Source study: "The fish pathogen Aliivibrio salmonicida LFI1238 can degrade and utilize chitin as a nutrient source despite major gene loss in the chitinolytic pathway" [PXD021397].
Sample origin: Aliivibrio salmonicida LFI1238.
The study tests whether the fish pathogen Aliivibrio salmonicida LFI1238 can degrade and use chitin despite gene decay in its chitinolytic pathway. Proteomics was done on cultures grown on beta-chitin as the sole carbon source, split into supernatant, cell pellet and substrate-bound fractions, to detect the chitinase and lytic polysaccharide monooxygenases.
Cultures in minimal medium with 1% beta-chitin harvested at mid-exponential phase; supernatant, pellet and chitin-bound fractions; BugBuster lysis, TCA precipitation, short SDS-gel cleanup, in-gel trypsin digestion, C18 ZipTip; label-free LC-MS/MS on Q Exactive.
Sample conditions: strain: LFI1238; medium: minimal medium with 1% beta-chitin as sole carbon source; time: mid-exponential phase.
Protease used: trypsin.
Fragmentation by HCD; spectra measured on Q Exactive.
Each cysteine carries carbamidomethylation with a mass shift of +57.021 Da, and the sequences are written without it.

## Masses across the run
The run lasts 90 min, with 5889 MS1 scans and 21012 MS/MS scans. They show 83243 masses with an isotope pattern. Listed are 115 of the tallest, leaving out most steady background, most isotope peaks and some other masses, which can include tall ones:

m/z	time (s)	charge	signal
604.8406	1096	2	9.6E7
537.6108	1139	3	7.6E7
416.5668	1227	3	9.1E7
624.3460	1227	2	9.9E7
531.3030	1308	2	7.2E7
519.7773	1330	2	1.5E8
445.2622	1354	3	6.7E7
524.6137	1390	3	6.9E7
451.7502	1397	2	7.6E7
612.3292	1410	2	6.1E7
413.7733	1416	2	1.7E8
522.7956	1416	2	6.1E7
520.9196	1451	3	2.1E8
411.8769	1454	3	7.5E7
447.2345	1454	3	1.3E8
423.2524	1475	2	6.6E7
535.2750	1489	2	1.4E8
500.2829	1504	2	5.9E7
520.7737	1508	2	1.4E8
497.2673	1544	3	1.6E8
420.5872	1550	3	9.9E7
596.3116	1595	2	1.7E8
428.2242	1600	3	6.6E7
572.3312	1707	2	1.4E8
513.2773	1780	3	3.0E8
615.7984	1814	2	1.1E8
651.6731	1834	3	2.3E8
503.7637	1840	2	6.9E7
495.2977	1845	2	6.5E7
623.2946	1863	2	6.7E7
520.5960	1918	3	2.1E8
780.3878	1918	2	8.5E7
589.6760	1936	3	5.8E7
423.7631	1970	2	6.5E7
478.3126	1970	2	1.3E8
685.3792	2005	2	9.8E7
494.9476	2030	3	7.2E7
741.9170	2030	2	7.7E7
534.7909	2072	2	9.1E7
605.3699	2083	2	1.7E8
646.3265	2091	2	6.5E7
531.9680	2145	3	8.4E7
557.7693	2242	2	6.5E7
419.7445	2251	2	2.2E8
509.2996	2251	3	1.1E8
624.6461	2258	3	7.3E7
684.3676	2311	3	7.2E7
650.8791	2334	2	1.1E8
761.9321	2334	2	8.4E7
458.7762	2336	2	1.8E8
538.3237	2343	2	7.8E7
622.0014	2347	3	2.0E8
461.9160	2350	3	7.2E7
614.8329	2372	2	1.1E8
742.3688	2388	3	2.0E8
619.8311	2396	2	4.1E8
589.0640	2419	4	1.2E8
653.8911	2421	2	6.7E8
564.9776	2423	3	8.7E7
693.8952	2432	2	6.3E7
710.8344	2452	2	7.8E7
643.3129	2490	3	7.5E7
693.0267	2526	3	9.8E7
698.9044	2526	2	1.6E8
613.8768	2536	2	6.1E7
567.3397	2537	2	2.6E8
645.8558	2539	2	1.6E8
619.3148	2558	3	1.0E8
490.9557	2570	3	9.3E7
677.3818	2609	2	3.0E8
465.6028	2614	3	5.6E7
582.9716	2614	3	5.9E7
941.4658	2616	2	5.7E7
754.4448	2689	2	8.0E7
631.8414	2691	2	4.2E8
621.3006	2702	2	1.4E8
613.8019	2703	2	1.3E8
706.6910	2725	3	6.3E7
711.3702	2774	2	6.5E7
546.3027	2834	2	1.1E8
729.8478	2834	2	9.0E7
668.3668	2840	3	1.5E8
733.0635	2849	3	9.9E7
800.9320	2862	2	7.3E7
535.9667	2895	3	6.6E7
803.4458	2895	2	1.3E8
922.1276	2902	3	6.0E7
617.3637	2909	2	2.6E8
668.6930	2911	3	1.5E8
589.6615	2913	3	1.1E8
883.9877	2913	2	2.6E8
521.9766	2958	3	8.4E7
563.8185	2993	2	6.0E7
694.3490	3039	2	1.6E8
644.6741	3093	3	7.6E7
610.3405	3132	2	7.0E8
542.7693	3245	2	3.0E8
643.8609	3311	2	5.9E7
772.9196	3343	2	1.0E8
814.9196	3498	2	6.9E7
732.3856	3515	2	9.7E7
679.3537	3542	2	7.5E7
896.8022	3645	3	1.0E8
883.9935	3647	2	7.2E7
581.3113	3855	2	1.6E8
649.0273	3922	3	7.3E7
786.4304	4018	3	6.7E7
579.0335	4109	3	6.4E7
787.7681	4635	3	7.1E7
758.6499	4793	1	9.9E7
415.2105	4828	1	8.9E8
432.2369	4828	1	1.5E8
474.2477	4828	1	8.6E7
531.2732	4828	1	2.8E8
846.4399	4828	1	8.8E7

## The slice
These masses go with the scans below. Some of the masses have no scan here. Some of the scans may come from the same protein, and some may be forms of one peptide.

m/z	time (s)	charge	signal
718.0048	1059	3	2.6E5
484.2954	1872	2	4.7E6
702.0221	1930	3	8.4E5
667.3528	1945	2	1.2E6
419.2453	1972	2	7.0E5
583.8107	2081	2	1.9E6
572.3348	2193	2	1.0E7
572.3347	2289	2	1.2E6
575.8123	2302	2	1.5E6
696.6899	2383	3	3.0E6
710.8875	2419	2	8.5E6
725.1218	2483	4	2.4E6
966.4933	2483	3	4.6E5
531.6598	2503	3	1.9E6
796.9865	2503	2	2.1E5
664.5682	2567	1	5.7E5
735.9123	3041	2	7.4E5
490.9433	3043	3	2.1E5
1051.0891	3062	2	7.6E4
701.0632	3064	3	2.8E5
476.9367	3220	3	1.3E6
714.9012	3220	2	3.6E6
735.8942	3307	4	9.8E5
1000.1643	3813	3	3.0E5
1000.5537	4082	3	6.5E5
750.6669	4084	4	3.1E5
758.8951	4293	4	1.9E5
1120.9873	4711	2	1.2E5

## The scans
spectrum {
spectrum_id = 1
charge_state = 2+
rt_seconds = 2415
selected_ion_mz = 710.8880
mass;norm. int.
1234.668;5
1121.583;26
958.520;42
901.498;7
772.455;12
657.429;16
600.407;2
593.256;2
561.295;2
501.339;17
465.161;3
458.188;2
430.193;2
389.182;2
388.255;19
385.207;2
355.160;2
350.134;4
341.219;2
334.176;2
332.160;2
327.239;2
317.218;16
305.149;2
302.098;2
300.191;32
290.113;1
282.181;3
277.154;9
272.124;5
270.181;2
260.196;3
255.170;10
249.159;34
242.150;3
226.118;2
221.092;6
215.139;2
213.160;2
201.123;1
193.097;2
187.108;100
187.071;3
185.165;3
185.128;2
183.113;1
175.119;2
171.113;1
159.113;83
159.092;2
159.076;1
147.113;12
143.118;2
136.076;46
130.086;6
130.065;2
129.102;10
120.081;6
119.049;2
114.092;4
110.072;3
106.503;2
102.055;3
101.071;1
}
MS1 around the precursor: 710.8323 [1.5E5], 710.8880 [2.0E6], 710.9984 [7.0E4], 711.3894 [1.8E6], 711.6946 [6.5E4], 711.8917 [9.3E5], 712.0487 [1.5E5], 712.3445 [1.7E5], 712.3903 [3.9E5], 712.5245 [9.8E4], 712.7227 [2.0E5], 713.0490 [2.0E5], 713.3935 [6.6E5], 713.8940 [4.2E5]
Fragment ions: y1 +K = 147.11, y2 +L = 260.20, y3 +G = 317.22, y4 +A = 388.26, y5 +L = 501.34, y6 +V = 600.41, y7 +G = 657.43, y8 +D = 772.46, y9 +E = 901.50, y10 +G = 958.52, y11 +Y = 1121.58, y11++ = 561.30, y12 +I = 1234.67, b2 +SV = 187.11, b3 +I = 300.19, y1-H2O = 129.10, y1-NH3 = 130.09, b3-H2O = 282.18, a2 = 159.11, GL-CO internal = 143.12, GE-CO internal = 159.08, GL internal = 171.11, LA internal = 185.13, VI-CO internal = 185.17, GE internal = 187.07, YG-CO internal = 193.10, VI internal = 213.16, YG internal = 221.09, LAG internal = 242.15, IY-CO internal = 249.16, GVL internal = 270.18, DGV internal = 272.12, IY internal = 277.15, GED internal = 302.10, IYG internal = 334.18, GVLA internal = 341.22, YGE internal = 350.13, DGVL internal = 385.21, YGED internal = 465.16, imm E = 102.06, imm Y = 136.08
Assignment: SVIYGEDGVLAGLK (high, 99%)
From: 6-phosphogluconate dehydrogenase, NAD-binding (VSAL_II0284, B6EQR0)

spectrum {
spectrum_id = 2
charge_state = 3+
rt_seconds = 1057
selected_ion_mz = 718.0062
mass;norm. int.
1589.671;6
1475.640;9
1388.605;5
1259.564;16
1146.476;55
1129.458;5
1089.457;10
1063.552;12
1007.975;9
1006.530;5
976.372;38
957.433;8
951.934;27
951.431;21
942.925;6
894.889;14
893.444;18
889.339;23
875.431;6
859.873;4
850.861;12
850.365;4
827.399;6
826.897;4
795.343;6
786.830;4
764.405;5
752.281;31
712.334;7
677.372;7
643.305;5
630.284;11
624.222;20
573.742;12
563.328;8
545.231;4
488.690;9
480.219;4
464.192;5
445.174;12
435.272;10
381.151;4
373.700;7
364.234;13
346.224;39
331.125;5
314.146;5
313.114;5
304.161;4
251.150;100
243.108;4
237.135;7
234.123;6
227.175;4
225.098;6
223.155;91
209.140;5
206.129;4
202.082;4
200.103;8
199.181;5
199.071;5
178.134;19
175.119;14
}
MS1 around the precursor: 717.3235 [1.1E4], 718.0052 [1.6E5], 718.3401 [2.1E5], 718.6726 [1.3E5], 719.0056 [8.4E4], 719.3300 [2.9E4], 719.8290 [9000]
Fragment ions: y1 +R = 175.12, y2 +E = 304.16, y3 +C = 464.19, y4 +C = 624.22, y5 +Q = 752.28, y6 +H = 889.34, y6++ = 445.17, y7 +S = 976.37, y7++ = 488.69, y8 +L = 1089.46, y8++ = 545.23, y9 +G = 1146.48, y9++ = 573.74, y10 +I = 1259.56, y10++ = 630.28, y11 +E = 1388.61, y12 +S = 1475.64, y13 +N = 1589.67, y13++ = 795.34, y15++ +AQ = 894.89, y16++ +L = 951.43, y17++ +L = 1007.98, b2 +HL = 251.15, b3 +L = 364.23, b4 +A = 435.27, b5 +Q = 563.33, b6 +N = 677.37, b7 +S = 764.41, b8 +E = 893.44, b9 +I = 1006.53, b10 +G = 1063.55, y9-NH3 = 1129.46, y13-NH3++ = 786.83, y14-H2O++ = 850.37, y14-NH3++ = 850.86, y16-NH3++ = 942.93, b3-H2O = 346.22, b7-H2O++ = 373.70, b8-H2O = 875.43, a2 = 223.16, prec-NH3+++ = 712.33, LL-CO internal = 199.18, AQ internal = 200.10, NS internal = 202.08, SH internal = 225.10, LL internal = 227.18, QN internal = 243.11, NSE-H2O internal = 313.11, AQN internal = 314.15, NSE internal = 331.13, y16++ 13C = 951.93
Assignment: HLLAQNSEIGLSHQCCER (high, 99%)
From: Histidine ammonia-lyase (hutH, B6ERX8)

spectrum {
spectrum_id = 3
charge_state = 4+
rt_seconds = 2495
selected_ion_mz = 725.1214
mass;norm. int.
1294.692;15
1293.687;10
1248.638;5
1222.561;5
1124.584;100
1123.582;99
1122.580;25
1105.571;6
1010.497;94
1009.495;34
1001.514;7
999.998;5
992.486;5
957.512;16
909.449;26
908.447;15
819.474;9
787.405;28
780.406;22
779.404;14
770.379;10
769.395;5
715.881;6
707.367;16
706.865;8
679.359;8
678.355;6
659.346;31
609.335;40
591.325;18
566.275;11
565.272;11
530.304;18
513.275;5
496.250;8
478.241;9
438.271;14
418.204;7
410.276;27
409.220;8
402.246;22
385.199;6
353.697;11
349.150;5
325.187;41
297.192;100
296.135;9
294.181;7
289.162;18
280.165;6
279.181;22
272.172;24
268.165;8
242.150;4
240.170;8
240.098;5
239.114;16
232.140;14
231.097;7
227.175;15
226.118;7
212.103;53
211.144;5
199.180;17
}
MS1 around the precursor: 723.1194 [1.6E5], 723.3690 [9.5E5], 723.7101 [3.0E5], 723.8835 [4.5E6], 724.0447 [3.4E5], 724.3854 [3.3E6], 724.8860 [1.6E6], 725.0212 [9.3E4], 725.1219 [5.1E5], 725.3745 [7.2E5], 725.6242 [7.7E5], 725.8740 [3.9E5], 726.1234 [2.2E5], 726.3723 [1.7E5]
Fragment ions: y2 +GR = 232.14, y4 +GL = 402.25, y5 +Q = 530.30, y6 +E = 659.35, y7 +Q = 787.41, y9 +GL = 957.51, y11 +YQ = 1248.64, b2 +TH = 239.11, b3 +G = 296.14, b4 +I = 409.22, b5 +S = 496.25, b6 +L = 609.34, b7++ +P = 353.70, b8 +L = 819.47, b25+++ = 908.45, y5-NH3 = 513.28, y7-H2O = 769.40, y7-NH3 = 770.38, y7-H2O++ = 385.20, b5-H2O = 478.24, b6-H2O = 591.33, YQG internal = 349.15
Assignment: THGISLPLTEEVDKEYQGLQEQGLGR (high, 99%)
From: 6-phosphogluconate dehydrogenase, NAD-binding (VSAL_II0284, B6EQR0)

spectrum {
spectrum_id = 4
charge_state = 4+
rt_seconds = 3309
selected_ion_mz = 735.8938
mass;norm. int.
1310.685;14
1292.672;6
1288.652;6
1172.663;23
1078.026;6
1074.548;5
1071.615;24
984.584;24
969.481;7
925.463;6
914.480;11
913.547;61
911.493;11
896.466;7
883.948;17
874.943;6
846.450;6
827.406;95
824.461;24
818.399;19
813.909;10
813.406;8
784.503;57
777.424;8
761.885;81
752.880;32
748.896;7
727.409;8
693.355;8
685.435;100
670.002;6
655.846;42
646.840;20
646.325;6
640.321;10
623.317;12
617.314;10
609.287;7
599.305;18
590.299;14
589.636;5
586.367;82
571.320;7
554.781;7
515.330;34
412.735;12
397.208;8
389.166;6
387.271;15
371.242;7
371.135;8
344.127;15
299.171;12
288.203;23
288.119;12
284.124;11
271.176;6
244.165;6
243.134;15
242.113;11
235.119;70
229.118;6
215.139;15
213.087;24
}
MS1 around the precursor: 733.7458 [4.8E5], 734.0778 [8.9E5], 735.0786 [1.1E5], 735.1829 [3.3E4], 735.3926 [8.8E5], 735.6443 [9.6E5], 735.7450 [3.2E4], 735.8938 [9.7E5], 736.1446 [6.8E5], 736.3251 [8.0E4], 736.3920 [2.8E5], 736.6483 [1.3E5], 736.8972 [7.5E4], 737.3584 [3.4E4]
Fragment ions: y2 +IR = 288.20, y3 +V = 387.27, y4 +Q = 515.33, y5 +A = 586.37, y6 +V = 685.44, y7 +V = 784.50, y8 +E = 913.55, y9 +A = 984.58, y10 +S = 1071.62, y11 +T = 1172.66, b2 +HP = 235.12, b7 = 777.42, b8 +H = 914.48, b11++ +PDA = 599.31, b12 +L = 1310.69, b12++ = 655.85, b14++ +PD = 761.89, b15++ +M = 827.41, b16++ +I = 883.95, b16+++ = 589.64, b17+++ +T = 623.32, b20++ +SAE = 1078.03, y2-NH3 = 271.18, b6-H2O = 646.33, b8-H2O = 896.47, b10-H2O++ = 554.78, b11-H2O++ = 590.30, b12-H2O = 1292.67, b12-H2O++ = 646.84, b14-H2O++ = 752.88, b15-H2O++ = 818.40, b16-H2O++ = 874.94, b17-H2O++ = 925.46, b18-NH3++ = 969.48, PD internal = 213.09, IT internal = 215.14, EV internal = 229.12, PDA internal = 284.12, SAE internal = 288.12, VAQ internal = 299.17, PDM internal = 344.13, TSAE internal = 389.17, PDAL internal = 397.21, PDALPD internal = 609.29
Assignment: HPTQLSLHPDALPDMITSAEVVAQVIR selected as M+2 (high, 99%)
From: Histidine ammonia-lyase (hutH, B6ERX8)

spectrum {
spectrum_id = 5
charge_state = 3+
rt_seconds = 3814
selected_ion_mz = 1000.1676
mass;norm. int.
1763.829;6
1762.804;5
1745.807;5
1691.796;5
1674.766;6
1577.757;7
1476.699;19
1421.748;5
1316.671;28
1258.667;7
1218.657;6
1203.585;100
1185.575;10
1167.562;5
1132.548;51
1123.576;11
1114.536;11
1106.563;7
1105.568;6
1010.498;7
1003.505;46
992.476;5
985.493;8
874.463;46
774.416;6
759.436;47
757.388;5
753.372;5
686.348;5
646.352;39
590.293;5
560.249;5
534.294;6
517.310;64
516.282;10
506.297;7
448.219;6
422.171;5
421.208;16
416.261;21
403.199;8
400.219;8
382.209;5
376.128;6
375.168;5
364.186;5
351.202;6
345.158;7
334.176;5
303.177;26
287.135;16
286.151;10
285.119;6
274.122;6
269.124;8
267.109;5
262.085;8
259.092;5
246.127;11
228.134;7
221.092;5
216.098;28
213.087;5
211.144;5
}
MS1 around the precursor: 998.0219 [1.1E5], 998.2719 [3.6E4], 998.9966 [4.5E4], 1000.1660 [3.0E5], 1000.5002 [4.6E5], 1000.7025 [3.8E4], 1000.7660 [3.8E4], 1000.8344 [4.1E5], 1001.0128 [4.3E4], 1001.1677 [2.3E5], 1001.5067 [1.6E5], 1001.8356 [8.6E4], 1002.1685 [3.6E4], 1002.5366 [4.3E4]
Fragment ions: y2 +QR = 303.18, y3 +L = 416.26, y4 +T = 517.31, y5 +E = 646.35, y6 +L = 759.44, y7 +D = 874.46, y8 +E = 1003.51, y9 +E = 1132.55, y10 +A = 1203.59, y11 +I = 1316.67, y12 +C = 1476.70, y13 +T = 1577.76, y14 +N = 1691.80, b3 +TVY = 364.19, b4 +G = 421.21, b5 +I = 534.29, b10 = 1010.50, b11 +L = 1123.58, b14 +LAN = 1421.75, y2-NH3 = 286.15, y8-H2O = 985.49, y9-H2O = 1114.54, y10-H2O = 1185.58, y14-NH3 = 1674.77, y15-NH3 = 1745.81, y21-NH3++ = 1167.56, b4-H2O = 403.20, b5-H2O = 516.28, b10-H2O = 992.48, b11-H2O = 1105.57, b12-H2O = 1218.66, a5 = 506.30, NT internal = 216.10, YG internal = 221.09, IN internal = 228.13, CI-CO internal = 246.13, EE internal = 259.09, TC internal = 262.09, ANT-H2O internal = 269.12, CI internal = 274.12, ANT internal = 287.14, YGI internal = 334.18, CIA internal = 345.16, TCI internal = 375.17, NTC internal = 376.13, LANT internal = 400.22, YGIN internal = 448.22, b11-H2O 13C = 1106.56
Assignment: TVYGINTGFGLLANTCIAEEDLETLQR (high, 99%)
From: Histidine ammonia-lyase (hutH, B6ERX8)

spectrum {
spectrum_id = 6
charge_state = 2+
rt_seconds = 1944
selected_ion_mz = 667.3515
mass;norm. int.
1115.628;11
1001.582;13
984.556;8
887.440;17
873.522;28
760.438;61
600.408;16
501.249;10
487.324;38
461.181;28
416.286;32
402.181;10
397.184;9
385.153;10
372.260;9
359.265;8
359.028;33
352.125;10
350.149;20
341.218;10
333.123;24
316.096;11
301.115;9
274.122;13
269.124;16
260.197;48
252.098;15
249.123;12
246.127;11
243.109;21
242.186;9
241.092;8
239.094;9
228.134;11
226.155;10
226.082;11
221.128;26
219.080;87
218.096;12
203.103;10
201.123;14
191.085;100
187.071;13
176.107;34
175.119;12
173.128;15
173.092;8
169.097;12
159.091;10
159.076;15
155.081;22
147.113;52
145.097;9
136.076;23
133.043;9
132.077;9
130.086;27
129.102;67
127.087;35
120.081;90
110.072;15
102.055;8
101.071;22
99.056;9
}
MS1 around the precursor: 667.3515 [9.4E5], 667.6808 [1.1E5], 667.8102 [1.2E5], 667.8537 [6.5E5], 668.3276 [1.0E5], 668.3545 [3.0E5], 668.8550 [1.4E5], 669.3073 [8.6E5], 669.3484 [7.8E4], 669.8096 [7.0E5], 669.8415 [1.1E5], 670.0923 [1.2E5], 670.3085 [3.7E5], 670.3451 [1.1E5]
Fragment ions: y1 +K = 147.11, y2 +L = 260.20, y3 +V = 359.27, y4 +G = 416.29, y5 +A = 487.32, y6 +I = 600.41, y7 +C = 760.44, y8 +I = 873.52, y9 +Q = 1001.58, y10 +N = 1115.63, b2 +M[Oxidation]A = 219.08, b3 +N = 333.12, b4 +Q = 461.18, y1-H2O = 129.10, y1-NH3 = 130.09, y2-H2O = 242.19, y9-NH3 = 984.56, b2-CH4SO = 155.08, b3-CH4SO = 269.12, b3-NH3 = 316.10, b4-CH4SO = 397.18, a2 = 191.09, AGV internal = 228.13, NQ internal = 243.11, IC-CO internal = 246.13, IC internal = 274.12, IAGV internal = 341.22, QIC internal = 402.18, imm Q = 101.07, imm C(cam) = 133.04
Assignment: M[Oxidation]ANQICIAGVLK (high, 99%)
From: 6-phosphogluconate dehydrogenase, NAD-binding (VSAL_II0284, B6EQR0)

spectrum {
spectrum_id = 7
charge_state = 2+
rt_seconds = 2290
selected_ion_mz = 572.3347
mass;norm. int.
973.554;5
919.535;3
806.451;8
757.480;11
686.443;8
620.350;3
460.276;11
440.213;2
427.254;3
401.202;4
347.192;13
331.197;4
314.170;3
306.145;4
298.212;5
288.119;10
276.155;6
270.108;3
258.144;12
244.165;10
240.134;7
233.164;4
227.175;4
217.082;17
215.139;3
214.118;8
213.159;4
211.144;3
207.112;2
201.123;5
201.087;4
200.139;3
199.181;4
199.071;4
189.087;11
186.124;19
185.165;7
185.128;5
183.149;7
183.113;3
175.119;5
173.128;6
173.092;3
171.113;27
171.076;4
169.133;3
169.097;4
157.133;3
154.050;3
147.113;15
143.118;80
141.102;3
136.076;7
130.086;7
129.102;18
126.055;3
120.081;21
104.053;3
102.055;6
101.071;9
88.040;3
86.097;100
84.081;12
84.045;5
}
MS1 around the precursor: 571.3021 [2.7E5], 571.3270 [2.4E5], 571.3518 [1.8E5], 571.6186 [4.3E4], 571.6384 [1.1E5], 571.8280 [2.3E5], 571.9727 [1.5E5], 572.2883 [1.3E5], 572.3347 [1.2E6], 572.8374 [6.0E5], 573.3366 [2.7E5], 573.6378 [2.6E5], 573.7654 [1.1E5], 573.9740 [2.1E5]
Fragment ions: y1 +K = 147.11, y2 +E = 276.16, y3 +A = 347.19, y4 +L = 460.28, y6 +LI = 686.44, y7 +A = 757.48, y9 +SE = 973.55, b2 +GL = 171.11, b3 +S = 258.14, y1-H2O = 129.10, y1-NH3 = 130.09, b3-H2O = 240.13, b5-H2O = 440.21, a2 = 143.12, AL-CO internal = 157.13, EA-CO internal = 173.09, LS-CO internal = 173.13, LS-H2O internal = 183.11, AL internal = 185.13, SE-CO internal = 189.09, SE-H2O internal = 199.07, LI-CO internal = 199.18, EA internal = 201.09, LS internal = 201.12, SE internal = 217.08, LI internal = 227.18, SEA-H2O internal = 270.11, SEA internal = 288.12, ALI internal = 298.21, EAL internal = 314.17, LSEA internal = 401.20, EALI internal = 427.25, imm E-H2O = 84.05, imm K-NH3 = 84.08, imm L/I = 86.10, imm E = 102.06
Assignment: GLSEALILAEK (medium, 65%); else GLSEALLLAEK (very low, 30%)
From: 6-phosphogluconate dehydrogenase, NAD-binding (VSAL_II0284, B6EQR0)

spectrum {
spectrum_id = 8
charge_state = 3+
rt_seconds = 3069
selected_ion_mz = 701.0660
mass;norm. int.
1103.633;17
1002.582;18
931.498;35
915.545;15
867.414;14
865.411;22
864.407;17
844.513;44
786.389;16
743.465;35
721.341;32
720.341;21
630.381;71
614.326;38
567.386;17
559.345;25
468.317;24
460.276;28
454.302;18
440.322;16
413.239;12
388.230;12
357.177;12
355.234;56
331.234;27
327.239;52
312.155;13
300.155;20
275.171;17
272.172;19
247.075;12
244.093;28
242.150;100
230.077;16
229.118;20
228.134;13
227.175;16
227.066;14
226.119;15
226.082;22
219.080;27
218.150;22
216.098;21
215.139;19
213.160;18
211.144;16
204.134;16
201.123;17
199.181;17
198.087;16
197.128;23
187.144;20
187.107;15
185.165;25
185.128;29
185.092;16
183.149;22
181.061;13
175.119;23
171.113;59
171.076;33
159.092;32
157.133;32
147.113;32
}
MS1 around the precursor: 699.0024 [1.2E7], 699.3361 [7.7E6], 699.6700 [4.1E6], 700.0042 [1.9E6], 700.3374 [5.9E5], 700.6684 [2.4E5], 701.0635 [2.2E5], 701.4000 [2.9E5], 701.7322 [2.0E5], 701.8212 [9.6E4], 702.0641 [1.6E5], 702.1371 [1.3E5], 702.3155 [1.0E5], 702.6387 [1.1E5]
Fragment ions: y1 +K = 147.11, y2 +A = 218.15, y3 +L = 331.23, y4 +E = 460.28, y5 +V = 559.35, y6 +A = 630.38, y7 +L = 743.47, y8 +T = 844.51, y9 +A = 915.55, y10 +S = 1002.58, y11 +T = 1103.63, b2 +LG = 171.11, b3 +A = 242.15, b4 +I = 355.23, b5 +L = 468.32, b6 +V = 567.39, y2-NH3 = 201.12, a4 = 327.24, a5 = 440.32, AVE internal = 300.16, LAVE internal = 413.24
Assignment: LGAILVDNTTTSATLAVELAK (high, 99%)
From: 6-phosphogluconate dehydrogenase, NAD-binding (VSAL_II0284, B6EQR0)

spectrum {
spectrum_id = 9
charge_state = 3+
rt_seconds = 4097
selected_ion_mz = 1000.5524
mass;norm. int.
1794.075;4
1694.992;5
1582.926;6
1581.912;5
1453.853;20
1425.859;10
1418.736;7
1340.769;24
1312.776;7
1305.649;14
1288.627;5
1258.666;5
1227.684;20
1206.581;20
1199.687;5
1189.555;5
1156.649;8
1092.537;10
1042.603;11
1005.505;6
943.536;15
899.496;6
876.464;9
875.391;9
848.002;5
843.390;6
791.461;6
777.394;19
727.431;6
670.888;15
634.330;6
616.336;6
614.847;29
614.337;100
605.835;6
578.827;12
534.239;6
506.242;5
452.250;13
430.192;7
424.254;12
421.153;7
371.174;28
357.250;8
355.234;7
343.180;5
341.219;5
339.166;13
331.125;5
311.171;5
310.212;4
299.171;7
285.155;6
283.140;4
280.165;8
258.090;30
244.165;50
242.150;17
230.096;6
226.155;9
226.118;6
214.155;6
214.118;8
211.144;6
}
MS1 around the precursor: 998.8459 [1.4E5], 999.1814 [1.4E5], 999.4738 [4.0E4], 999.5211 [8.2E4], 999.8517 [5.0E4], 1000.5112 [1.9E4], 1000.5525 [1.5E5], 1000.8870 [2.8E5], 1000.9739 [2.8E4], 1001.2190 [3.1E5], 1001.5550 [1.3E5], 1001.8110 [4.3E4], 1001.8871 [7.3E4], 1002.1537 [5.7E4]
Fragment ions: y2 +PK = 244.17, y3 +I = 357.25, y5 +PC = 614.34, y6 +Y = 777.39, y7 +V = 876.46, y8 +E = 1005.51, y9 +S = 1092.54, y10 +N = 1206.58, y11 +V = 1305.65, y12 +L = 1418.74, b6 = 634.33, b9 +PLV = 943.54, b10 +V = 1042.60, b11 +N = 1156.65, b11++ = 578.83, b12 +A = 1227.68, b13 +L = 1340.77, b13++ = 670.89, b14 +I = 1453.85, b14++ = 727.43, b15 +Q = 1581.91, b15++ = 791.46, b16 +L = 1694.99, b16++ = 848.00, b17 +V = 1794.08, y2-H2O = 226.16, y10-NH3 = 1189.56, y11-NH3 = 1288.63, b12-NH3++ = 605.84, a12 = 1199.69, a13 = 1312.78, a14 = 1425.86, PL internal = 211.14, VN internal = 214.12, IQ-CO internal = 214.16, PC-CO internal = 230.10, IQ internal = 242.15, PC internal = 258.09, VNA internal = 285.16, NAL internal = 299.17, PLV internal = 310.21, NSE internal = 331.13, QLV internal = 341.22, LIQ internal = 355.23, PCI internal = 371.17, YPC internal = 421.15, VNSE internal = 430.19, YPCI internal = 534.24, b15 13C = 1582.93
Assignment: GYSGIRPLVVNALIQLVNSEVYPCIPK (high, 99%)
From: Histidine ammonia-lyase (hutH, B6ERX8)

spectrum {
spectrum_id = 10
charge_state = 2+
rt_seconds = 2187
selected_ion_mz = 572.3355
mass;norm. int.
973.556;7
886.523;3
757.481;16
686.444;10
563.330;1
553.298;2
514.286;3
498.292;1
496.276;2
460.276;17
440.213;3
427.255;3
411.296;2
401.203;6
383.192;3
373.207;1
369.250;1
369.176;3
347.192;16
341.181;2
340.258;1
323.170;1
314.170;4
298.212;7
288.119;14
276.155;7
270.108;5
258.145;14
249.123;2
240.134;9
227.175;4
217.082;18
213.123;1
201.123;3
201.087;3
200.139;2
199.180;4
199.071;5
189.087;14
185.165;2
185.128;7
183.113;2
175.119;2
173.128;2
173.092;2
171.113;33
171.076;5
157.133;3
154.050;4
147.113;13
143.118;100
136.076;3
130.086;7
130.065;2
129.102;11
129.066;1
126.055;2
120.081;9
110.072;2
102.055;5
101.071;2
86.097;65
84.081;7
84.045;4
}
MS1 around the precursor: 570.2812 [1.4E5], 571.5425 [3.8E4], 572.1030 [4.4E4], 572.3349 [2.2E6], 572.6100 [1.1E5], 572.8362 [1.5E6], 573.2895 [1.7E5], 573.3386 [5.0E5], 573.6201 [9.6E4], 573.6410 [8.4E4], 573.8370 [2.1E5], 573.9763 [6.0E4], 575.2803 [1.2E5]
Fragment ions: y1 +K = 147.11, y2 +E = 276.16, y3 +A = 347.19, y4 +L = 460.28, y6 +LI = 686.44, y7 +A = 757.48, y8 +E = 886.52, y9 +S = 973.56, b2 +GL = 171.11, b3 +S = 258.15, y1-H2O = 129.10, y1-NH3 = 130.09, b3-H2O = 240.13, b4-H2O = 369.18, b5-H2O = 440.21, b6-H2O = 553.30, a2 = 143.12, prec-H2O++ = 563.33, AL-CO internal = 157.13, EA-CO internal = 173.09, LS-CO internal = 173.13, LS-H2O internal = 183.11, AL internal = 185.13, SE-CO internal = 189.09, SE-H2O internal = 199.07, LI-CO internal = 199.18, EA internal = 201.09, LS internal = 201.12, SE internal = 217.08, LI internal = 227.18, SEA-H2O internal = 270.11, SEA internal = 288.12, ALI internal = 298.21, EAL internal = 314.17, LIL internal = 340.26, LSEA internal = 401.20, ALIL internal = 411.30, EALI internal = 427.26, imm E-H2O = 84.05, imm K-NH3 = 84.08, imm L/I = 86.10, imm E = 102.06
Assignment: GLSEALILAEK (medium, 65%); else GLSEALLLAEK (very low, 30%)
From: 6-phosphogluconate dehydrogenase, NAD-binding (VSAL_II0284, B6EQR0)

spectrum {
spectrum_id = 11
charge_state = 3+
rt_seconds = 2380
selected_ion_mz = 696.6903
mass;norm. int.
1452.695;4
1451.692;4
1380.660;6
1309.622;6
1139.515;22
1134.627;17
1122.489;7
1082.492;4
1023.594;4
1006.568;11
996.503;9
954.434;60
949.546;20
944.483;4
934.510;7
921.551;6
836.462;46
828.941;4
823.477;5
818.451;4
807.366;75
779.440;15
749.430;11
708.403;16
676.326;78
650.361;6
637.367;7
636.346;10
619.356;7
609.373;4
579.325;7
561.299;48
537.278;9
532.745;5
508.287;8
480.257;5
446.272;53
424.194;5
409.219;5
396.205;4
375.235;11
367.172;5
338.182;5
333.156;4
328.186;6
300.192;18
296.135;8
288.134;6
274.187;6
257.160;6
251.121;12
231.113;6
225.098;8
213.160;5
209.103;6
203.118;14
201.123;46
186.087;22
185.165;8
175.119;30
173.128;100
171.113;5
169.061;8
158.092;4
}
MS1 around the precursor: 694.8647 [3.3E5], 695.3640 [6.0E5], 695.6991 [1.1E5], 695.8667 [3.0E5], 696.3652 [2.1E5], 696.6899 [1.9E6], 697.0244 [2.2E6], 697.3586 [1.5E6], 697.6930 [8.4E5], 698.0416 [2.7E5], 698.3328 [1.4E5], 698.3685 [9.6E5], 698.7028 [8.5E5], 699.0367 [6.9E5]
Fragment ions: y1 +R = 175.12, y2 +V = 274.19, y3 +T = 375.24, y4 +A = 446.27, y5 +D = 561.30, y6 +D = 676.33, y7 +M = 807.37, y8 +F = 954.43, y9 +Q = 1082.49, y10 +G = 1139.52, y12 +GI = 1309.62, y13 +A = 1380.66, y14 +A = 1451.69, b2 +SI = 201.12, b3 +V = 300.19, b6 +LSH = 637.37, b7 +A = 708.40, b8 +A = 779.44, b9 +G = 836.46, b10 +I = 949.55, b11 +G = 1006.57, b12 +Q = 1134.63, y1-NH3 = 158.09, y2-NH3 = 257.16, y9-H2O++ = 532.75, y10-NH3 = 1122.49, b6-H2O = 619.36, b9-H2O = 818.45, a2 = 173.13, a6 = 609.37, a10 = 921.55, GI internal = 171.11, IV-CO internal = 185.17, GQ internal = 186.09, HA internal = 209.10, IV internal = 213.16, SH internal = 225.10, SHA internal = 296.14, GQF internal = 333.16, LSH internal = 338.18, SHAA internal = 367.17, LSHA internal = 409.22, y14 13C = 1452.70
Assignment: SIVLSHAAGIGQFMDDATVR (high, 99%)
From: Histidine ammonia-lyase (hutH, B6ERX8)

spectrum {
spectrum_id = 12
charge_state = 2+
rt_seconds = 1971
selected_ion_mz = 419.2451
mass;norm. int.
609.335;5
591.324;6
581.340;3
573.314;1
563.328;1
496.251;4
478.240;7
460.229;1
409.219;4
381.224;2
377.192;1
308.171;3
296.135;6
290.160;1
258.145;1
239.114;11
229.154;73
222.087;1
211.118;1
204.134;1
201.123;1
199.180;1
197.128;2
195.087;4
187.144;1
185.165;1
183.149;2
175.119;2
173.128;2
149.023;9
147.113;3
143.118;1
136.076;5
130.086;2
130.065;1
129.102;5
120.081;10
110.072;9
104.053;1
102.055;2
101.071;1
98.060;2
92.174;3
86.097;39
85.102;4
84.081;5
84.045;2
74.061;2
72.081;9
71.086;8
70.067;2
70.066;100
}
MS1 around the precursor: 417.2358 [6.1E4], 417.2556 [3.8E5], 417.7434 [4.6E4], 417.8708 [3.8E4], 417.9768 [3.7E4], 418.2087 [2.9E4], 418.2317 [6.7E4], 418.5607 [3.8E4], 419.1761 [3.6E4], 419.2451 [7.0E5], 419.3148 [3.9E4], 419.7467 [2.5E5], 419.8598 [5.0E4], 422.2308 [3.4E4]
Relative to scan 3, the neutral mass is about 2059.98 Da lighter. Shared peaks include scan 3's b2, b3, b4, b5 and b6.
Fragment ions: y2 +PL = 229.15, b2 +TH = 239.11, b3 +G = 296.14, b4 +I = 409.22, b5 +S = 496.25, b6 +L = 609.34, b5-H2O = 478.24, b6-H2O = 591.32, a1 = 74.06, a2 = 211.12, a4 = 381.22, a6 = 581.34, IS-CO internal = 173.13, HG internal = 195.09, IS internal = 201.12, GIS internal = 258.15, HGI internal = 308.17, imm P = 70.07, imm L/I = 86.10, imm H = 110.07
Assignment: THGISLPL (fairly high, 95%)
From: 6-phosphogluconate dehydrogenase, NAD-binding (VSAL_II0284, B6EQR0)

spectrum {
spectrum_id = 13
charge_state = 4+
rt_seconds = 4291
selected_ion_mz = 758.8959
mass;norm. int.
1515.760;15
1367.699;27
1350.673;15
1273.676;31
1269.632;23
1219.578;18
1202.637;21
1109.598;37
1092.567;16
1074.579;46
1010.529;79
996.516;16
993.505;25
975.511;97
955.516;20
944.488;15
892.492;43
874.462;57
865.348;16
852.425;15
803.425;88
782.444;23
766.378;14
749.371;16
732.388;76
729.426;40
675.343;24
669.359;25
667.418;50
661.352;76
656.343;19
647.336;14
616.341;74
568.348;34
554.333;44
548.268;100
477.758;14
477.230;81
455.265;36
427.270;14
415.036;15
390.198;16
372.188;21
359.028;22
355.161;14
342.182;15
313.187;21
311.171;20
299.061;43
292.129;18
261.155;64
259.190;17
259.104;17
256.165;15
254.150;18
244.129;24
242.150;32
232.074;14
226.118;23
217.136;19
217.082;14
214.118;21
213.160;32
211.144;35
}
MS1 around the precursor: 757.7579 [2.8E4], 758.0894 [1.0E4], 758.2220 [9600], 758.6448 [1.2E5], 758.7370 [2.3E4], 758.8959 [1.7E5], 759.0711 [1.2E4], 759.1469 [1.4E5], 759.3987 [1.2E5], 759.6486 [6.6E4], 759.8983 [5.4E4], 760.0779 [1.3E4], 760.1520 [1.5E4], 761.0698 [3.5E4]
Fragment ions: y2 +NK = 261.16, y3 +E = 390.20, y4 +S = 477.23, y5 +A = 548.27, y6 +L = 661.35, y7 +A = 732.39, y8 +A = 803.43, y9 +A = 874.46, y10 +T = 975.51, y11 +V = 1074.58, y12 +Q = 1202.64, y13 +A = 1273.68, b2 +LP = 211.14, b4 +PF = 455.27, b5 +L = 568.35, b6 +V = 667.42, b7 +D = 782.44, b10 +NGG = 1010.53, b11 +V = 1109.60, b14 +NSG = 1367.70, y2-NH3 = 244.13, y3-H2O = 372.19, b10-NH3 = 993.51, b11-NH3 = 1092.57, b14-NH3 = 1350.67, a4 = 427.27, LV internal = 213.16, VN internal = 214.12, SE internal = 217.08, AAL internal = 256.17, NSG internal = 259.10, SGF internal = 292.13, IAQ internal = 313.19, PPF internal = 342.18, PPFLV internal = 554.33, PPFLVD internal = 669.36
Assignment: LPPFLVDNGGVNSGFMIAQVTAAALASENK selected as M+1 (high, 98%)
From: Histidine ammonia-lyase (hutH, B6ERX8)

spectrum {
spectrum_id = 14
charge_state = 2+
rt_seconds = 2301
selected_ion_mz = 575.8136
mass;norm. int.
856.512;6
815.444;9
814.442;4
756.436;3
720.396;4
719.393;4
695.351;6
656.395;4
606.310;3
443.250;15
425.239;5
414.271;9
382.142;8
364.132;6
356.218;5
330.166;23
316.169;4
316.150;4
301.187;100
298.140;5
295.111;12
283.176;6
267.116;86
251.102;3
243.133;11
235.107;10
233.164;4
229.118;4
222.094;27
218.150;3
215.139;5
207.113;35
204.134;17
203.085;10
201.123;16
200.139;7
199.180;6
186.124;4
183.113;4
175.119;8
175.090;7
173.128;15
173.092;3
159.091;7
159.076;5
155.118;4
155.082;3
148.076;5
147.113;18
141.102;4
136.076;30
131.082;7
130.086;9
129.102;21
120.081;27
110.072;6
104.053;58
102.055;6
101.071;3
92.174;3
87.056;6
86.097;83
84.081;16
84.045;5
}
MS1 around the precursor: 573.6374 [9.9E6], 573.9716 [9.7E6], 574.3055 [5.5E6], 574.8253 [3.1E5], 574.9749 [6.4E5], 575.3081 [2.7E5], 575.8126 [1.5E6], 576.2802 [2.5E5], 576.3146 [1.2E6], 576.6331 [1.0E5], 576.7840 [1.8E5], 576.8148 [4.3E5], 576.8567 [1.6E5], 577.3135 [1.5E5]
Fragment ions: y1 +K = 147.11, y2 +G = 204.13, y3 +P = 301.19, y4 +I = 414.27, y6 +EI = 656.40, y8 +SL = 856.51, b2 +MY = 295.11, b3 +S = 382.14, y1-H2O = 129.10, y1-NH3 = 130.09, y2-H2O = 186.12, y3-H2O = 283.18, b3-H2O = 364.13, a2 = 267.12, PG internal = 155.08, SL-CO internal = 173.13, SL-H2O internal = 183.11, SL internal = 201.12, LE-CO internal = 215.14, LE internal = 243.13, YS internal = 251.10, SLE internal = 330.17, LEI internal = 356.22, SLEI internal = 443.25, imm E-H2O = 84.05, imm K-NH3 = 84.08, imm L/I = 86.10, imm E = 102.06, imm M = 104.05, imm Y = 136.08
Assignment: MYSLEIIPGK (high, 99%)
From: Histidine ammonia-lyase (hutH, B6ERX8)

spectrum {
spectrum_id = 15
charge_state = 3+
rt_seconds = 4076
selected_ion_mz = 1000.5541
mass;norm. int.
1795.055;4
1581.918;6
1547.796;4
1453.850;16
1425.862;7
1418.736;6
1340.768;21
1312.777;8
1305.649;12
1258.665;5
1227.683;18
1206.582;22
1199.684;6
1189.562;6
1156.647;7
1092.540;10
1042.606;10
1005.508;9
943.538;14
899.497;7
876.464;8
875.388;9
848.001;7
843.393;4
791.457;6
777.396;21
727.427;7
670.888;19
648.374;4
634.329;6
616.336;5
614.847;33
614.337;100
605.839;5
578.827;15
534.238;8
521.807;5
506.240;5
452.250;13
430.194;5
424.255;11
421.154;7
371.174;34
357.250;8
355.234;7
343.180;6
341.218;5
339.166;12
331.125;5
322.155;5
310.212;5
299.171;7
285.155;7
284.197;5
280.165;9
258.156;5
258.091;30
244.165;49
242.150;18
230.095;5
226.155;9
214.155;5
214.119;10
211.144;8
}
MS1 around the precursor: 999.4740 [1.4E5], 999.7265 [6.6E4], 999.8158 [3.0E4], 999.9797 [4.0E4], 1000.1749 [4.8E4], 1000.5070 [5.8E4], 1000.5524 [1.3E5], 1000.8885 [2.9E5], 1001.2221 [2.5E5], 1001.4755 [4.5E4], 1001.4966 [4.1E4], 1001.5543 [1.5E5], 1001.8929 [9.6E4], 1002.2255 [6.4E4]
Same precursor as scan 9 and at about the same time. Recurring here: scan 9's y5, y6, y7, y8, y9, y10, y11 and y12.
Fragment ions: y2 +PK = 244.17, y3 +I = 357.25, y5 +PC = 614.34, y6 +Y = 777.40, y7 +V = 876.46, y8 +E = 1005.51, y9 +S = 1092.54, y10 +N = 1206.58, y11 +V = 1305.65, y12 +L = 1418.74, b6 = 634.33, b9 +PLV = 943.54, b10 +V = 1042.61, b10++ = 521.81, b11 +N = 1156.65, b11++ = 578.83, b12 +A = 1227.68, b13 +L = 1340.77, b13++ = 670.89, b14 +I = 1453.85, b14++ = 727.43, b15 +Q = 1581.92, b15++ = 791.46, b16++ +L = 848.00, y2-H2O = 226.16, y10-NH3 = 1189.56, b12-NH3++ = 605.84, a12 = 1199.68, a13 = 1312.78, a14 = 1425.86, PL internal = 211.14, VN internal = 214.12, IQ-CO internal = 214.16, PC-CO internal = 230.10, IQ internal = 242.15, PC internal = 258.09, VNA internal = 285.16, NAL internal = 299.17, PLV internal = 310.21, NSE internal = 331.13, QLV internal = 341.22, LIQ internal = 355.23, PCI internal = 371.17, YPC internal = 421.15, VNSE internal = 430.19, YPCI internal = 534.24
Assignment: GYSGIRPLVVNALIQLVNSEVYPCIPK (high, 99%)
From: Histidine ammonia-lyase (hutH, B6ERX8)

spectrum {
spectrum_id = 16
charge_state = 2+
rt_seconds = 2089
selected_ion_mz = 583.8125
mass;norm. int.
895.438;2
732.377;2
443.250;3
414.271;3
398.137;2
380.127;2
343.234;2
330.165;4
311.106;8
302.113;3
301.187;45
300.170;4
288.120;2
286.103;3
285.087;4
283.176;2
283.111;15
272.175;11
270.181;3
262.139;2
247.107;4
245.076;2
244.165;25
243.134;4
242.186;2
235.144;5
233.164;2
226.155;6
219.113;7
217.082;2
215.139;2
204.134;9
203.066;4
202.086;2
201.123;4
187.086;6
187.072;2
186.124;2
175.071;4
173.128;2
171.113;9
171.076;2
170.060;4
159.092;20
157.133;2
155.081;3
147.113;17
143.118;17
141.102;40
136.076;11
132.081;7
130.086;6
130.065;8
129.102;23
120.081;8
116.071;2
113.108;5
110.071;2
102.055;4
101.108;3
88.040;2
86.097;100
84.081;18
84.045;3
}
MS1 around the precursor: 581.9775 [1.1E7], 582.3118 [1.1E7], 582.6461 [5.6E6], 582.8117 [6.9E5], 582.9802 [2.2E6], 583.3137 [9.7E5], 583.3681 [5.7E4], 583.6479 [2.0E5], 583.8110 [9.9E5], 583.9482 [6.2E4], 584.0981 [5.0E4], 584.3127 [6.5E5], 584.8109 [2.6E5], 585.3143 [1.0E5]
Against scan 14, the neutral mass is about 16.00 Da heavier. The peaks in common include scan 14's y1, y2, y3 and y4. Shifted by that mass: that scan's b2 to 311.11, b3 to 398.14.
Fragment ions: y1 +K = 147.11, y2 +G = 204.13, y3 +P = 301.19, y4 +I = 414.27, b2 +M[Oxidation]Y = 311.11, b3 +S = 398.14, y1-H2O = 129.10, y1-NH3 = 130.09, y2-H2O = 186.12, y3-H2O = 283.18, b2-CH4SO = 247.11, b3-H2O = 380.13, a2 = 283.11, PG internal = 155.08, SL-CO internal = 173.13, SL internal = 201.12, LE-CO internal = 215.14, LE internal = 243.13, SLE internal = 330.17, SLEI internal = 443.25, imm E-H2O = 84.05, imm K-NH3 = 84.08, imm L/I = 86.10, imm K = 101.11, imm E = 102.06, imm Y = 136.08
Assignment: M[Oxidation]YSLEIIPGK (high, 99%)
From: Histidine ammonia-lyase (hutH, B6ERX8)

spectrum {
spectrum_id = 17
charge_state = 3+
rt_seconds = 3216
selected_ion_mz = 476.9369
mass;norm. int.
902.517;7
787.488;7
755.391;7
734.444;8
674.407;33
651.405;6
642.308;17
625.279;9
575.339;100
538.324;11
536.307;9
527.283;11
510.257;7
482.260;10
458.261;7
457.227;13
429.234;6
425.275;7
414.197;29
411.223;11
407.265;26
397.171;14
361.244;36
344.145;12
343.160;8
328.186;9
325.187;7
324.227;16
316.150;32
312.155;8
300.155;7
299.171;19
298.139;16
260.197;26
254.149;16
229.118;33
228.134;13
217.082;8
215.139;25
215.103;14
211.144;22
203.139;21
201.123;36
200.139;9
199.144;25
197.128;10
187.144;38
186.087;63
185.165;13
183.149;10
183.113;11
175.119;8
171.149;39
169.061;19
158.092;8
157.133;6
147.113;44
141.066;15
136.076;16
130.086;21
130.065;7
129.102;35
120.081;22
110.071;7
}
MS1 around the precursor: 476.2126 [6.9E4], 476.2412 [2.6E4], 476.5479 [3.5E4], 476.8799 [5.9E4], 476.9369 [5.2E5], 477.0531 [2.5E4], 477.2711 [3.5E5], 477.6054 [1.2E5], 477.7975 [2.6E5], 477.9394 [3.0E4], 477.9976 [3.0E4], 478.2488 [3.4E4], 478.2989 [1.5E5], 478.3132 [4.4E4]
Fragment ions: y1 +K = 147.11, y2 +L = 260.20, y3 +T = 361.24, y5 +VD = 575.34, y6 +V = 674.41, y7 +L = 787.49, y8 +D = 902.52, b2 +AN = 186.09, b3 +L = 299.17, b4 +D = 414.20, b5 +I = 527.28, b6 +D = 642.31, b7 +L = 755.39, y1-H2O = 129.10, y1-NH3 = 130.09, y4-H2O = 458.26, b2-NH3 = 169.06, b4-NH3 = 397.17, b5-NH3 = 510.26, b6-NH3 = 625.28, a2 = 158.09, VV-CO internal = 171.15, TL-CO internal = 187.14, TL-H2O internal = 197.13, VV internal = 199.14, NL-CO internal = 200.14, LD-CO internal = 201.12, VD internal = 215.10, TL internal = 215.14, DT internal = 217.08, NL internal = 228.13, LD internal = 229.12, VDT-H2O internal = 298.14, VDT internal = 316.15, DLV internal = 328.19, NLD internal = 343.16, DID internal = 344.15, VDTL internal = 429.23, LDID internal = 457.23
Assignment: ANLDIDLVVDTLK (high, 99%)
From: 6-phosphogluconate dehydrogenase, NAD-binding (VSAL_II0284, B6EQR0)

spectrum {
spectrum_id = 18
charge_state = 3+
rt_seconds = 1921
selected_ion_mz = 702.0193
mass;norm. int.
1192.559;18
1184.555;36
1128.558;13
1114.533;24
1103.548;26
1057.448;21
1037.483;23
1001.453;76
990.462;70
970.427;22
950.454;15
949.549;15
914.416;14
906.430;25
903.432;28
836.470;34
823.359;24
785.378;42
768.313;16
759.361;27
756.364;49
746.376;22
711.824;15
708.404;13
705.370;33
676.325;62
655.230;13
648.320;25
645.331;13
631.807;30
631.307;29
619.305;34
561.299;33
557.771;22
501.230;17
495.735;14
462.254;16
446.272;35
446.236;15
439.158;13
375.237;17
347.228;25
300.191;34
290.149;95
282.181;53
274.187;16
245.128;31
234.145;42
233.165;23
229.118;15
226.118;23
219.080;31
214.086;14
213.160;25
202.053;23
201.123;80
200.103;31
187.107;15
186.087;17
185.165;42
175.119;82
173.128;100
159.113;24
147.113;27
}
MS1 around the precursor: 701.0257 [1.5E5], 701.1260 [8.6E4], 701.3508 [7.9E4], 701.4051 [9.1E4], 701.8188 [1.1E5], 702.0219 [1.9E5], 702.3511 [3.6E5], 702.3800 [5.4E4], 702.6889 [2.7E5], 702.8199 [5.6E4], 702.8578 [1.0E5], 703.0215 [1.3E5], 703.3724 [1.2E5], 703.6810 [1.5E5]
Against scan 11, the neutral mass is about 15.99 Da heavier. Shared peaks include that scan's b9, b10, y1, y2, y3, y4, y5 and y6. Moved by the same mass: scan 11's y7 to 823.36, y8 to 970.43.
Fragment ions: y1 +R = 175.12, y2 +V = 274.19, y3 +T = 375.24, y4 +A = 446.27, y5 +D = 561.30, y6 +D = 676.33, y7 +M[Oxidation] = 823.36, y8 +F = 970.43, b2 +SI = 201.12, b3 +V = 300.19, b7 = 708.40, b9 +AG = 836.47, b10 +I = 949.55, y7-CH4SO = 759.36, y8-CH4SO = 906.43, b3-H2O = 282.18, a2 = 173.13, AAG internal = 200.10, IGQF internal = 446.24
Assignment: SIVLSHAAGIGQFM[Oxidation]DDATVR (high, 99%)
From: Histidine ammonia-lyase (hutH, B6ERX8)

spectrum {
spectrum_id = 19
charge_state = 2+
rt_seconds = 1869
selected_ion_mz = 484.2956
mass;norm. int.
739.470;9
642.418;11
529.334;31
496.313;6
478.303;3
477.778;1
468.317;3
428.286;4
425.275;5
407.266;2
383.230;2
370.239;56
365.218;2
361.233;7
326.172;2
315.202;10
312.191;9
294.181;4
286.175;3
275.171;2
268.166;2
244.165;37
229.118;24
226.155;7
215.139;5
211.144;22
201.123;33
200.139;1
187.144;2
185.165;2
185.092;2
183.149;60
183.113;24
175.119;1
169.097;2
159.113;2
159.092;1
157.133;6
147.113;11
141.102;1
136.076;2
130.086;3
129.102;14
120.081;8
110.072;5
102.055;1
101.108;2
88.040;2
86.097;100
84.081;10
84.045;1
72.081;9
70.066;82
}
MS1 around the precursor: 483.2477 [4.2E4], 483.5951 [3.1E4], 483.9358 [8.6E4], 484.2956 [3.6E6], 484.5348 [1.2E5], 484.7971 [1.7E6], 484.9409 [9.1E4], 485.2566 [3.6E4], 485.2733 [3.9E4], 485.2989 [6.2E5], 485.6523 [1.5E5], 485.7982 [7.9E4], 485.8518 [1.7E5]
Fragment ions: y1 +K = 147.11, y2 +P = 244.17, y3 +A = 315.20, y4 +L = 428.29, y5 +T = 529.33, y6 +I = 642.42, y7 +P = 739.47, y7++ = 370.24, b2 +LD = 229.12, b3 +P = 326.17, y1-H2O = 129.10, y1-NH3 = 130.09, y2-H2O = 226.16, y7-H2O++ = 361.23, a2 = 201.12, AP-CO internal = 141.10, AP internal = 169.10, PI-CO internal = 183.15, IT-CO internal = 187.14, PI internal = 211.14, IT internal = 215.14, TLA-H2O internal = 268.17, TLA internal = 286.18, PIT-H2O internal = 294.18, PIT internal = 312.19, TLAP internal = 383.23, PITL internal = 425.28, PITLA internal = 496.31, imm P = 70.07, imm K-NH3 = 84.08, imm L/I = 86.10, imm D = 88.04, imm K = 101.11
Assignment: LDPITLAPK (high, 99%)
From: Histidine ammonia-lyase (hutH, B6ERX8)

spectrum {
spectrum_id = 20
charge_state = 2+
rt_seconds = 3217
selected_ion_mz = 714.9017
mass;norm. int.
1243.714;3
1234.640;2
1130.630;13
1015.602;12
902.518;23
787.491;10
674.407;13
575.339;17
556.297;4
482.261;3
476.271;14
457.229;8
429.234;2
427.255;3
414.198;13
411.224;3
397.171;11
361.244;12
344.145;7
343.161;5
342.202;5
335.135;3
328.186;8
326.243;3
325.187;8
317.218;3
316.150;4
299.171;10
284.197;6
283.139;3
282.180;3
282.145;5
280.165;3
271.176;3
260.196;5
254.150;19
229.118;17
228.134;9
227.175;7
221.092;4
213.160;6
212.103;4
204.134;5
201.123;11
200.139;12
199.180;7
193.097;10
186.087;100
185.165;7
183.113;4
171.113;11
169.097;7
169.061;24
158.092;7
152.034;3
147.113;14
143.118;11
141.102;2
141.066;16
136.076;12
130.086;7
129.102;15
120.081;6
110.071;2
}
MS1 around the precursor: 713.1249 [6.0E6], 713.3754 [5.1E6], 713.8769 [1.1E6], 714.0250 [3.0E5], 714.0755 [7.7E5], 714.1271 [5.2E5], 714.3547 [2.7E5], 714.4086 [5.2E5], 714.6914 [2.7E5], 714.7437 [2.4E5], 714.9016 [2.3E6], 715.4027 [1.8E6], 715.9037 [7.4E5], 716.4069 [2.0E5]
Same neutral mass as scan 17, at another charge and at about the same time. Recurring here: scan 17's b4, y1, y2, y3, y5, y6, y7 and y8.
Fragment ions: y1 +K = 147.11, y2 +L = 260.20, y3 +T = 361.24, y4 +D = 476.27, y5 +V = 575.34, y6 +V = 674.41, y7 +L = 787.49, y8 +D = 902.52, y9 +I = 1015.60, y10 +D = 1130.63, y11 +L = 1243.71, b2 +AN = 186.09, b3 +L = 299.17, b4 +D = 414.20, y1-H2O = 129.10, y1-NH3 = 130.09, b2-NH3 = 169.06, b3-NH3 = 282.15, b4-NH3 = 397.17, a2 = 158.09, a3 = 271.18, LV-CO internal = 185.17, NL-CO internal = 200.14, LD-CO internal = 201.12, LV internal = 213.16, NL internal = 228.13, LD internal = 229.12, VDT internal = 316.15, DLV internal = 328.19, LDI internal = 342.20, NLD internal = 343.16, DID internal = 344.15, DLVV internal = 427.26, VDTL internal = 429.23, LDID internal = 457.23
Assignment: ANLDIDLVVDTLK (high, 99%)
From: 6-phosphogluconate dehydrogenase, NAD-binding (VSAL_II0284, B6EQR0)

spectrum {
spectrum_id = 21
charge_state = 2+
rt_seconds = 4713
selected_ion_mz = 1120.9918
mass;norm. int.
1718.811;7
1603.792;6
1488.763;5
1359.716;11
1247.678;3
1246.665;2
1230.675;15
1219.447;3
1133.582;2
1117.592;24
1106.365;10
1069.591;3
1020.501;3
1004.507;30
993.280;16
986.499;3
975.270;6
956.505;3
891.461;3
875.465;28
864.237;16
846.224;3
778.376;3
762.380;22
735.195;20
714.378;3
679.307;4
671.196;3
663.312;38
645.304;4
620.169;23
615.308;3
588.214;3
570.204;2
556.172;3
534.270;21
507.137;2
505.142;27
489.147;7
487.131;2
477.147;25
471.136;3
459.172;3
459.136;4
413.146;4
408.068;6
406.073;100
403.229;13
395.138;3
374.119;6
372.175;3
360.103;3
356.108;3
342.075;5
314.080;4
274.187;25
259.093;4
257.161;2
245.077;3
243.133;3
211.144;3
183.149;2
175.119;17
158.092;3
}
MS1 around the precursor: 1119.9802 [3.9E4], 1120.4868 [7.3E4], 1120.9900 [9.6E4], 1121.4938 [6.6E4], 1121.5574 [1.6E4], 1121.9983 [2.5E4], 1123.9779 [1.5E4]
Fragment ions: none made
Assignment: unidentified

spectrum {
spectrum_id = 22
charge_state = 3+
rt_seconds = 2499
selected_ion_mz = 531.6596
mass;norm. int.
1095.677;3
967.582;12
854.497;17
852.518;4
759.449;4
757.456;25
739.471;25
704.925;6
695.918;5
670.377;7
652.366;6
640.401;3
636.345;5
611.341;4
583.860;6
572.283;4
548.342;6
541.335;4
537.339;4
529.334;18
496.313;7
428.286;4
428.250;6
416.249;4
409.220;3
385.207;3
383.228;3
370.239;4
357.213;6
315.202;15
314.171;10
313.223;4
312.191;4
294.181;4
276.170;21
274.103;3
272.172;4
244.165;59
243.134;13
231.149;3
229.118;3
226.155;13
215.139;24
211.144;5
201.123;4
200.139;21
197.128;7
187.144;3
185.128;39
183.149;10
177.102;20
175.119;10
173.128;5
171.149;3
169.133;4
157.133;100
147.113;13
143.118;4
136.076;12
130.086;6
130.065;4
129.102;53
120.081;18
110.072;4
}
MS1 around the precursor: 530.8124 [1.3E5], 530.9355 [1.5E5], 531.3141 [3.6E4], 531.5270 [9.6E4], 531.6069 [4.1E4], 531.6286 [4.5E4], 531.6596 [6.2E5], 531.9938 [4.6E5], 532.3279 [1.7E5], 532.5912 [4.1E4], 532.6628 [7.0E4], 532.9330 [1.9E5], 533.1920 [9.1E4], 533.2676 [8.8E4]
Against scan 19, the neutral mass is about 625.38 Da heavier. Shared peaks include scan 19's y1, y2, y3, y4 and y5. Moved by the same mass: that scan's b2 to 854.50 (b8 here).
Fragment ions: y1 +K = 147.11, y2 +P = 244.17, y3 +A = 315.20, y4 +L = 428.29, y5 +T = 529.33, y9 = 967.58, y10 +K = 1095.68, y10++ = 548.34, y11++ +A = 583.86, y12++ +I = 640.40, y13++ +E = 704.93, b2 +AL = 185.13, b3 +E = 314.17, b7 = 739.47, b7++ = 370.24, b8 +D = 854.50, y1-H2O = 129.10, y1-NH3 = 130.09, y2-H2O = 226.16, y13-H2O++ = 695.92, a2 = 157.13, PI-CO internal = 183.15, IT-CO internal = 187.14, IT-H2O internal = 197.13, AK internal = 200.14, LD-CO internal = 201.12, PI internal = 211.14, IT internal = 215.14, LD internal = 229.12, LE internal = 243.13, PIT-H2O internal = 294.18, PIT internal = 312.19, IAK internal = 313.22, KLD internal = 357.21, TLAP internal = 383.23, AKLD internal = 428.25, PITLA internal = 496.31
Assignment: ALEIAKLDPITLAPK (high, 99%)
From: Histidine ammonia-lyase (hutH, B6ERX8)

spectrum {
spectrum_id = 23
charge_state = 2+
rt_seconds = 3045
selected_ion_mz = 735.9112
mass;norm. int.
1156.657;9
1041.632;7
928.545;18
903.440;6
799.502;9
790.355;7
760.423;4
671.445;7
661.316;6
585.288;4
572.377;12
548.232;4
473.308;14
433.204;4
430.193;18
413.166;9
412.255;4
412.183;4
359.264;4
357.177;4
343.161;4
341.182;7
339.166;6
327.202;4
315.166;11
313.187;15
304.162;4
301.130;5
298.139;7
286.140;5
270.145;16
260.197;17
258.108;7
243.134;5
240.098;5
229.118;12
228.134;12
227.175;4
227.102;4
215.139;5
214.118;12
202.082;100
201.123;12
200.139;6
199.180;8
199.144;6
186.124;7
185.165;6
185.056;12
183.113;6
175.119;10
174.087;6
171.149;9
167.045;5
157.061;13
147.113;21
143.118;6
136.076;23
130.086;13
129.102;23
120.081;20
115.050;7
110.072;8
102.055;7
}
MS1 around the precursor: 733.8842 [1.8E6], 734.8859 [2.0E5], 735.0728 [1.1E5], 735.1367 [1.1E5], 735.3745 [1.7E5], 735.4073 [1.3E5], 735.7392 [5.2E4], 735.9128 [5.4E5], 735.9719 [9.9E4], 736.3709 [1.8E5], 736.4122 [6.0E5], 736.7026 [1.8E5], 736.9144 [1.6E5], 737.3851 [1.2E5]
Fragment ions: y1 +K = 147.11, y2 +L = 260.20, y3 +V = 359.26, y4 +N = 473.31, y5 +V = 572.38, y6 +V = 671.45, y7 +Q = 799.50, y8 +E = 928.55, y9 +I = 1041.63, y10 +D = 1156.66, b2 +SN = 202.08, b3 +L = 315.17, b4 +D = 430.19, y1-H2O = 129.10, y1-NH3 = 130.09, b2-NH3 = 185.06, b3-NH3 = 298.14, b4-H2O = 412.18, b4-NH3 = 413.17, a2 = 174.09, VV-CO internal = 171.15, VN-CO internal = 186.12, VV internal = 199.14, NL-CO internal = 200.14, LD-CO internal = 201.12, VN internal = 214.12, IE-CO internal = 215.14, NL internal = 228.13, LD internal = 229.12, EQ-H2O internal = 240.10, IE internal = 243.13, EQ internal = 258.11, VVN internal = 313.19, QVV internal = 327.20, EQV-H2O internal = 339.17, NLD internal = 343.16, EQV internal = 357.18, VVNV internal = 412.26, imm E = 102.06
Assignment: SNLDIEQVVNVLK (high, 99%)
From: a variant or close relative of 6-phosphogluconate dehydrogenase, NAD-binding (VSAL_II0284, B6EQR0)

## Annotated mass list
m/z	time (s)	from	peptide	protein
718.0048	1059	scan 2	HLLAQNSEIGLSHQCCER	hutH
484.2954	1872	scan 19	LDPITLAPK	hutH
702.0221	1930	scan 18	SIVLSHAAGIGQFM[Oxidation]DDATVR	hutH
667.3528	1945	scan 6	M[Oxidation]ANQICIAGVLK	6-phosphogluconate dehydrogenase, NAD-binding (B6EQR0)
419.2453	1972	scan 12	THGISLPL	6-phosphogluconate dehydrogenase, NAD-binding (B6EQR0)
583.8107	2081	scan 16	M[Oxidation]YSLEIIPGK	hutH
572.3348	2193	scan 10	GLSEALILAEK (I or L uncertain)	6-phosphogluconate dehydrogenase, NAD-binding (B6EQR0)
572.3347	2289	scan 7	GLSEALILAEK (I or L uncertain)	6-phosphogluconate dehydrogenase, NAD-binding (B6EQR0)
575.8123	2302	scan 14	MYSLEIIPGK	hutH
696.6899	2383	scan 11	SIVLSHAAGIGQFMDDATVR	hutH
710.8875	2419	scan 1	SVIYGEDGVLAGLK	6-phosphogluconate dehydrogenase, NAD-binding (B6EQR0)
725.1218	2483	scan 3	THGISLPLTEEVDKEYQGLQEQGLGR	6-phosphogluconate dehydrogenase, NAD-binding (B6EQR0)
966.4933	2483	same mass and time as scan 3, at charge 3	THGISLPLTEEVDKEYQGLQEQGLGR	6-phosphogluconate dehydrogenase, NAD-binding (B6EQR0)
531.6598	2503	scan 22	ALEIAKLDPITLAPK	hutH
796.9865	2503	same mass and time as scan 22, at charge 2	ALEIAKLDPITLAPK	hutH
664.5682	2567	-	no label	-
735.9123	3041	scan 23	SNLDIEQVVNVLK	a variant or close relative of 6-phosphogluconate dehydrogenase, NAD-binding (B6EQR0)
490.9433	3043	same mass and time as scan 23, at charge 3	SNLDIEQVVNVLK	a variant or close relative of 6-phosphogluconate dehydrogenase, NAD-binding (B6EQR0)
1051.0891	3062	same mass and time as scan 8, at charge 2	LGAILVDNTTTSATLAVELAK	6-phosphogluconate dehydrogenase, NAD-binding (B6EQR0)
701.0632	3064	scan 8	LGAILVDNTTTSATLAVELAK	6-phosphogluconate dehydrogenase, NAD-binding (B6EQR0)
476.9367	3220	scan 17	ANLDIDLVVDTLK	6-phosphogluconate dehydrogenase, NAD-binding (B6EQR0)
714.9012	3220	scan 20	ANLDIDLVVDTLK	6-phosphogluconate dehydrogenase, NAD-binding (B6EQR0)
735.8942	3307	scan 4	HPTQLSLHPDALPDMITSAEVVAQVIR selected as M+2	hutH
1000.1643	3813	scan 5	TVYGINTGFGLLANTCIAEEDLETLQR	hutH
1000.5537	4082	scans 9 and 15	GYSGIRPLVVNALIQLVNSEVYPCIPK	hutH
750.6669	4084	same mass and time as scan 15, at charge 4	GYSGIRPLVVNALIQLVNSEVYPCIPK	hutH
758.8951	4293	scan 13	LPPFLVDNGGVNSGFMIAQVTAAALASENK selected as M+1	hutH
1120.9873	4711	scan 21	no label	-

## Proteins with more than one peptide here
- Scans 1, 3, 6, 7, 8, 10, 12, 17, 20 and 23: 8 peptides of 6-phosphogluconate dehydrogenase, NAD-binding (VSAL_II0284, B6EQR0) or of its close relatives.
- Scans 2, 4, 5, 9, 11, 13, 14, 15, 16, 18, 19 and 22: 9 peptides of Histidine ammonia-lyase (hutH, B6ERX8). These scans cover residues 1-10, 22-48, 52-98, 111-137, 175-189, 259-276 and 368-397 of its 510 residues.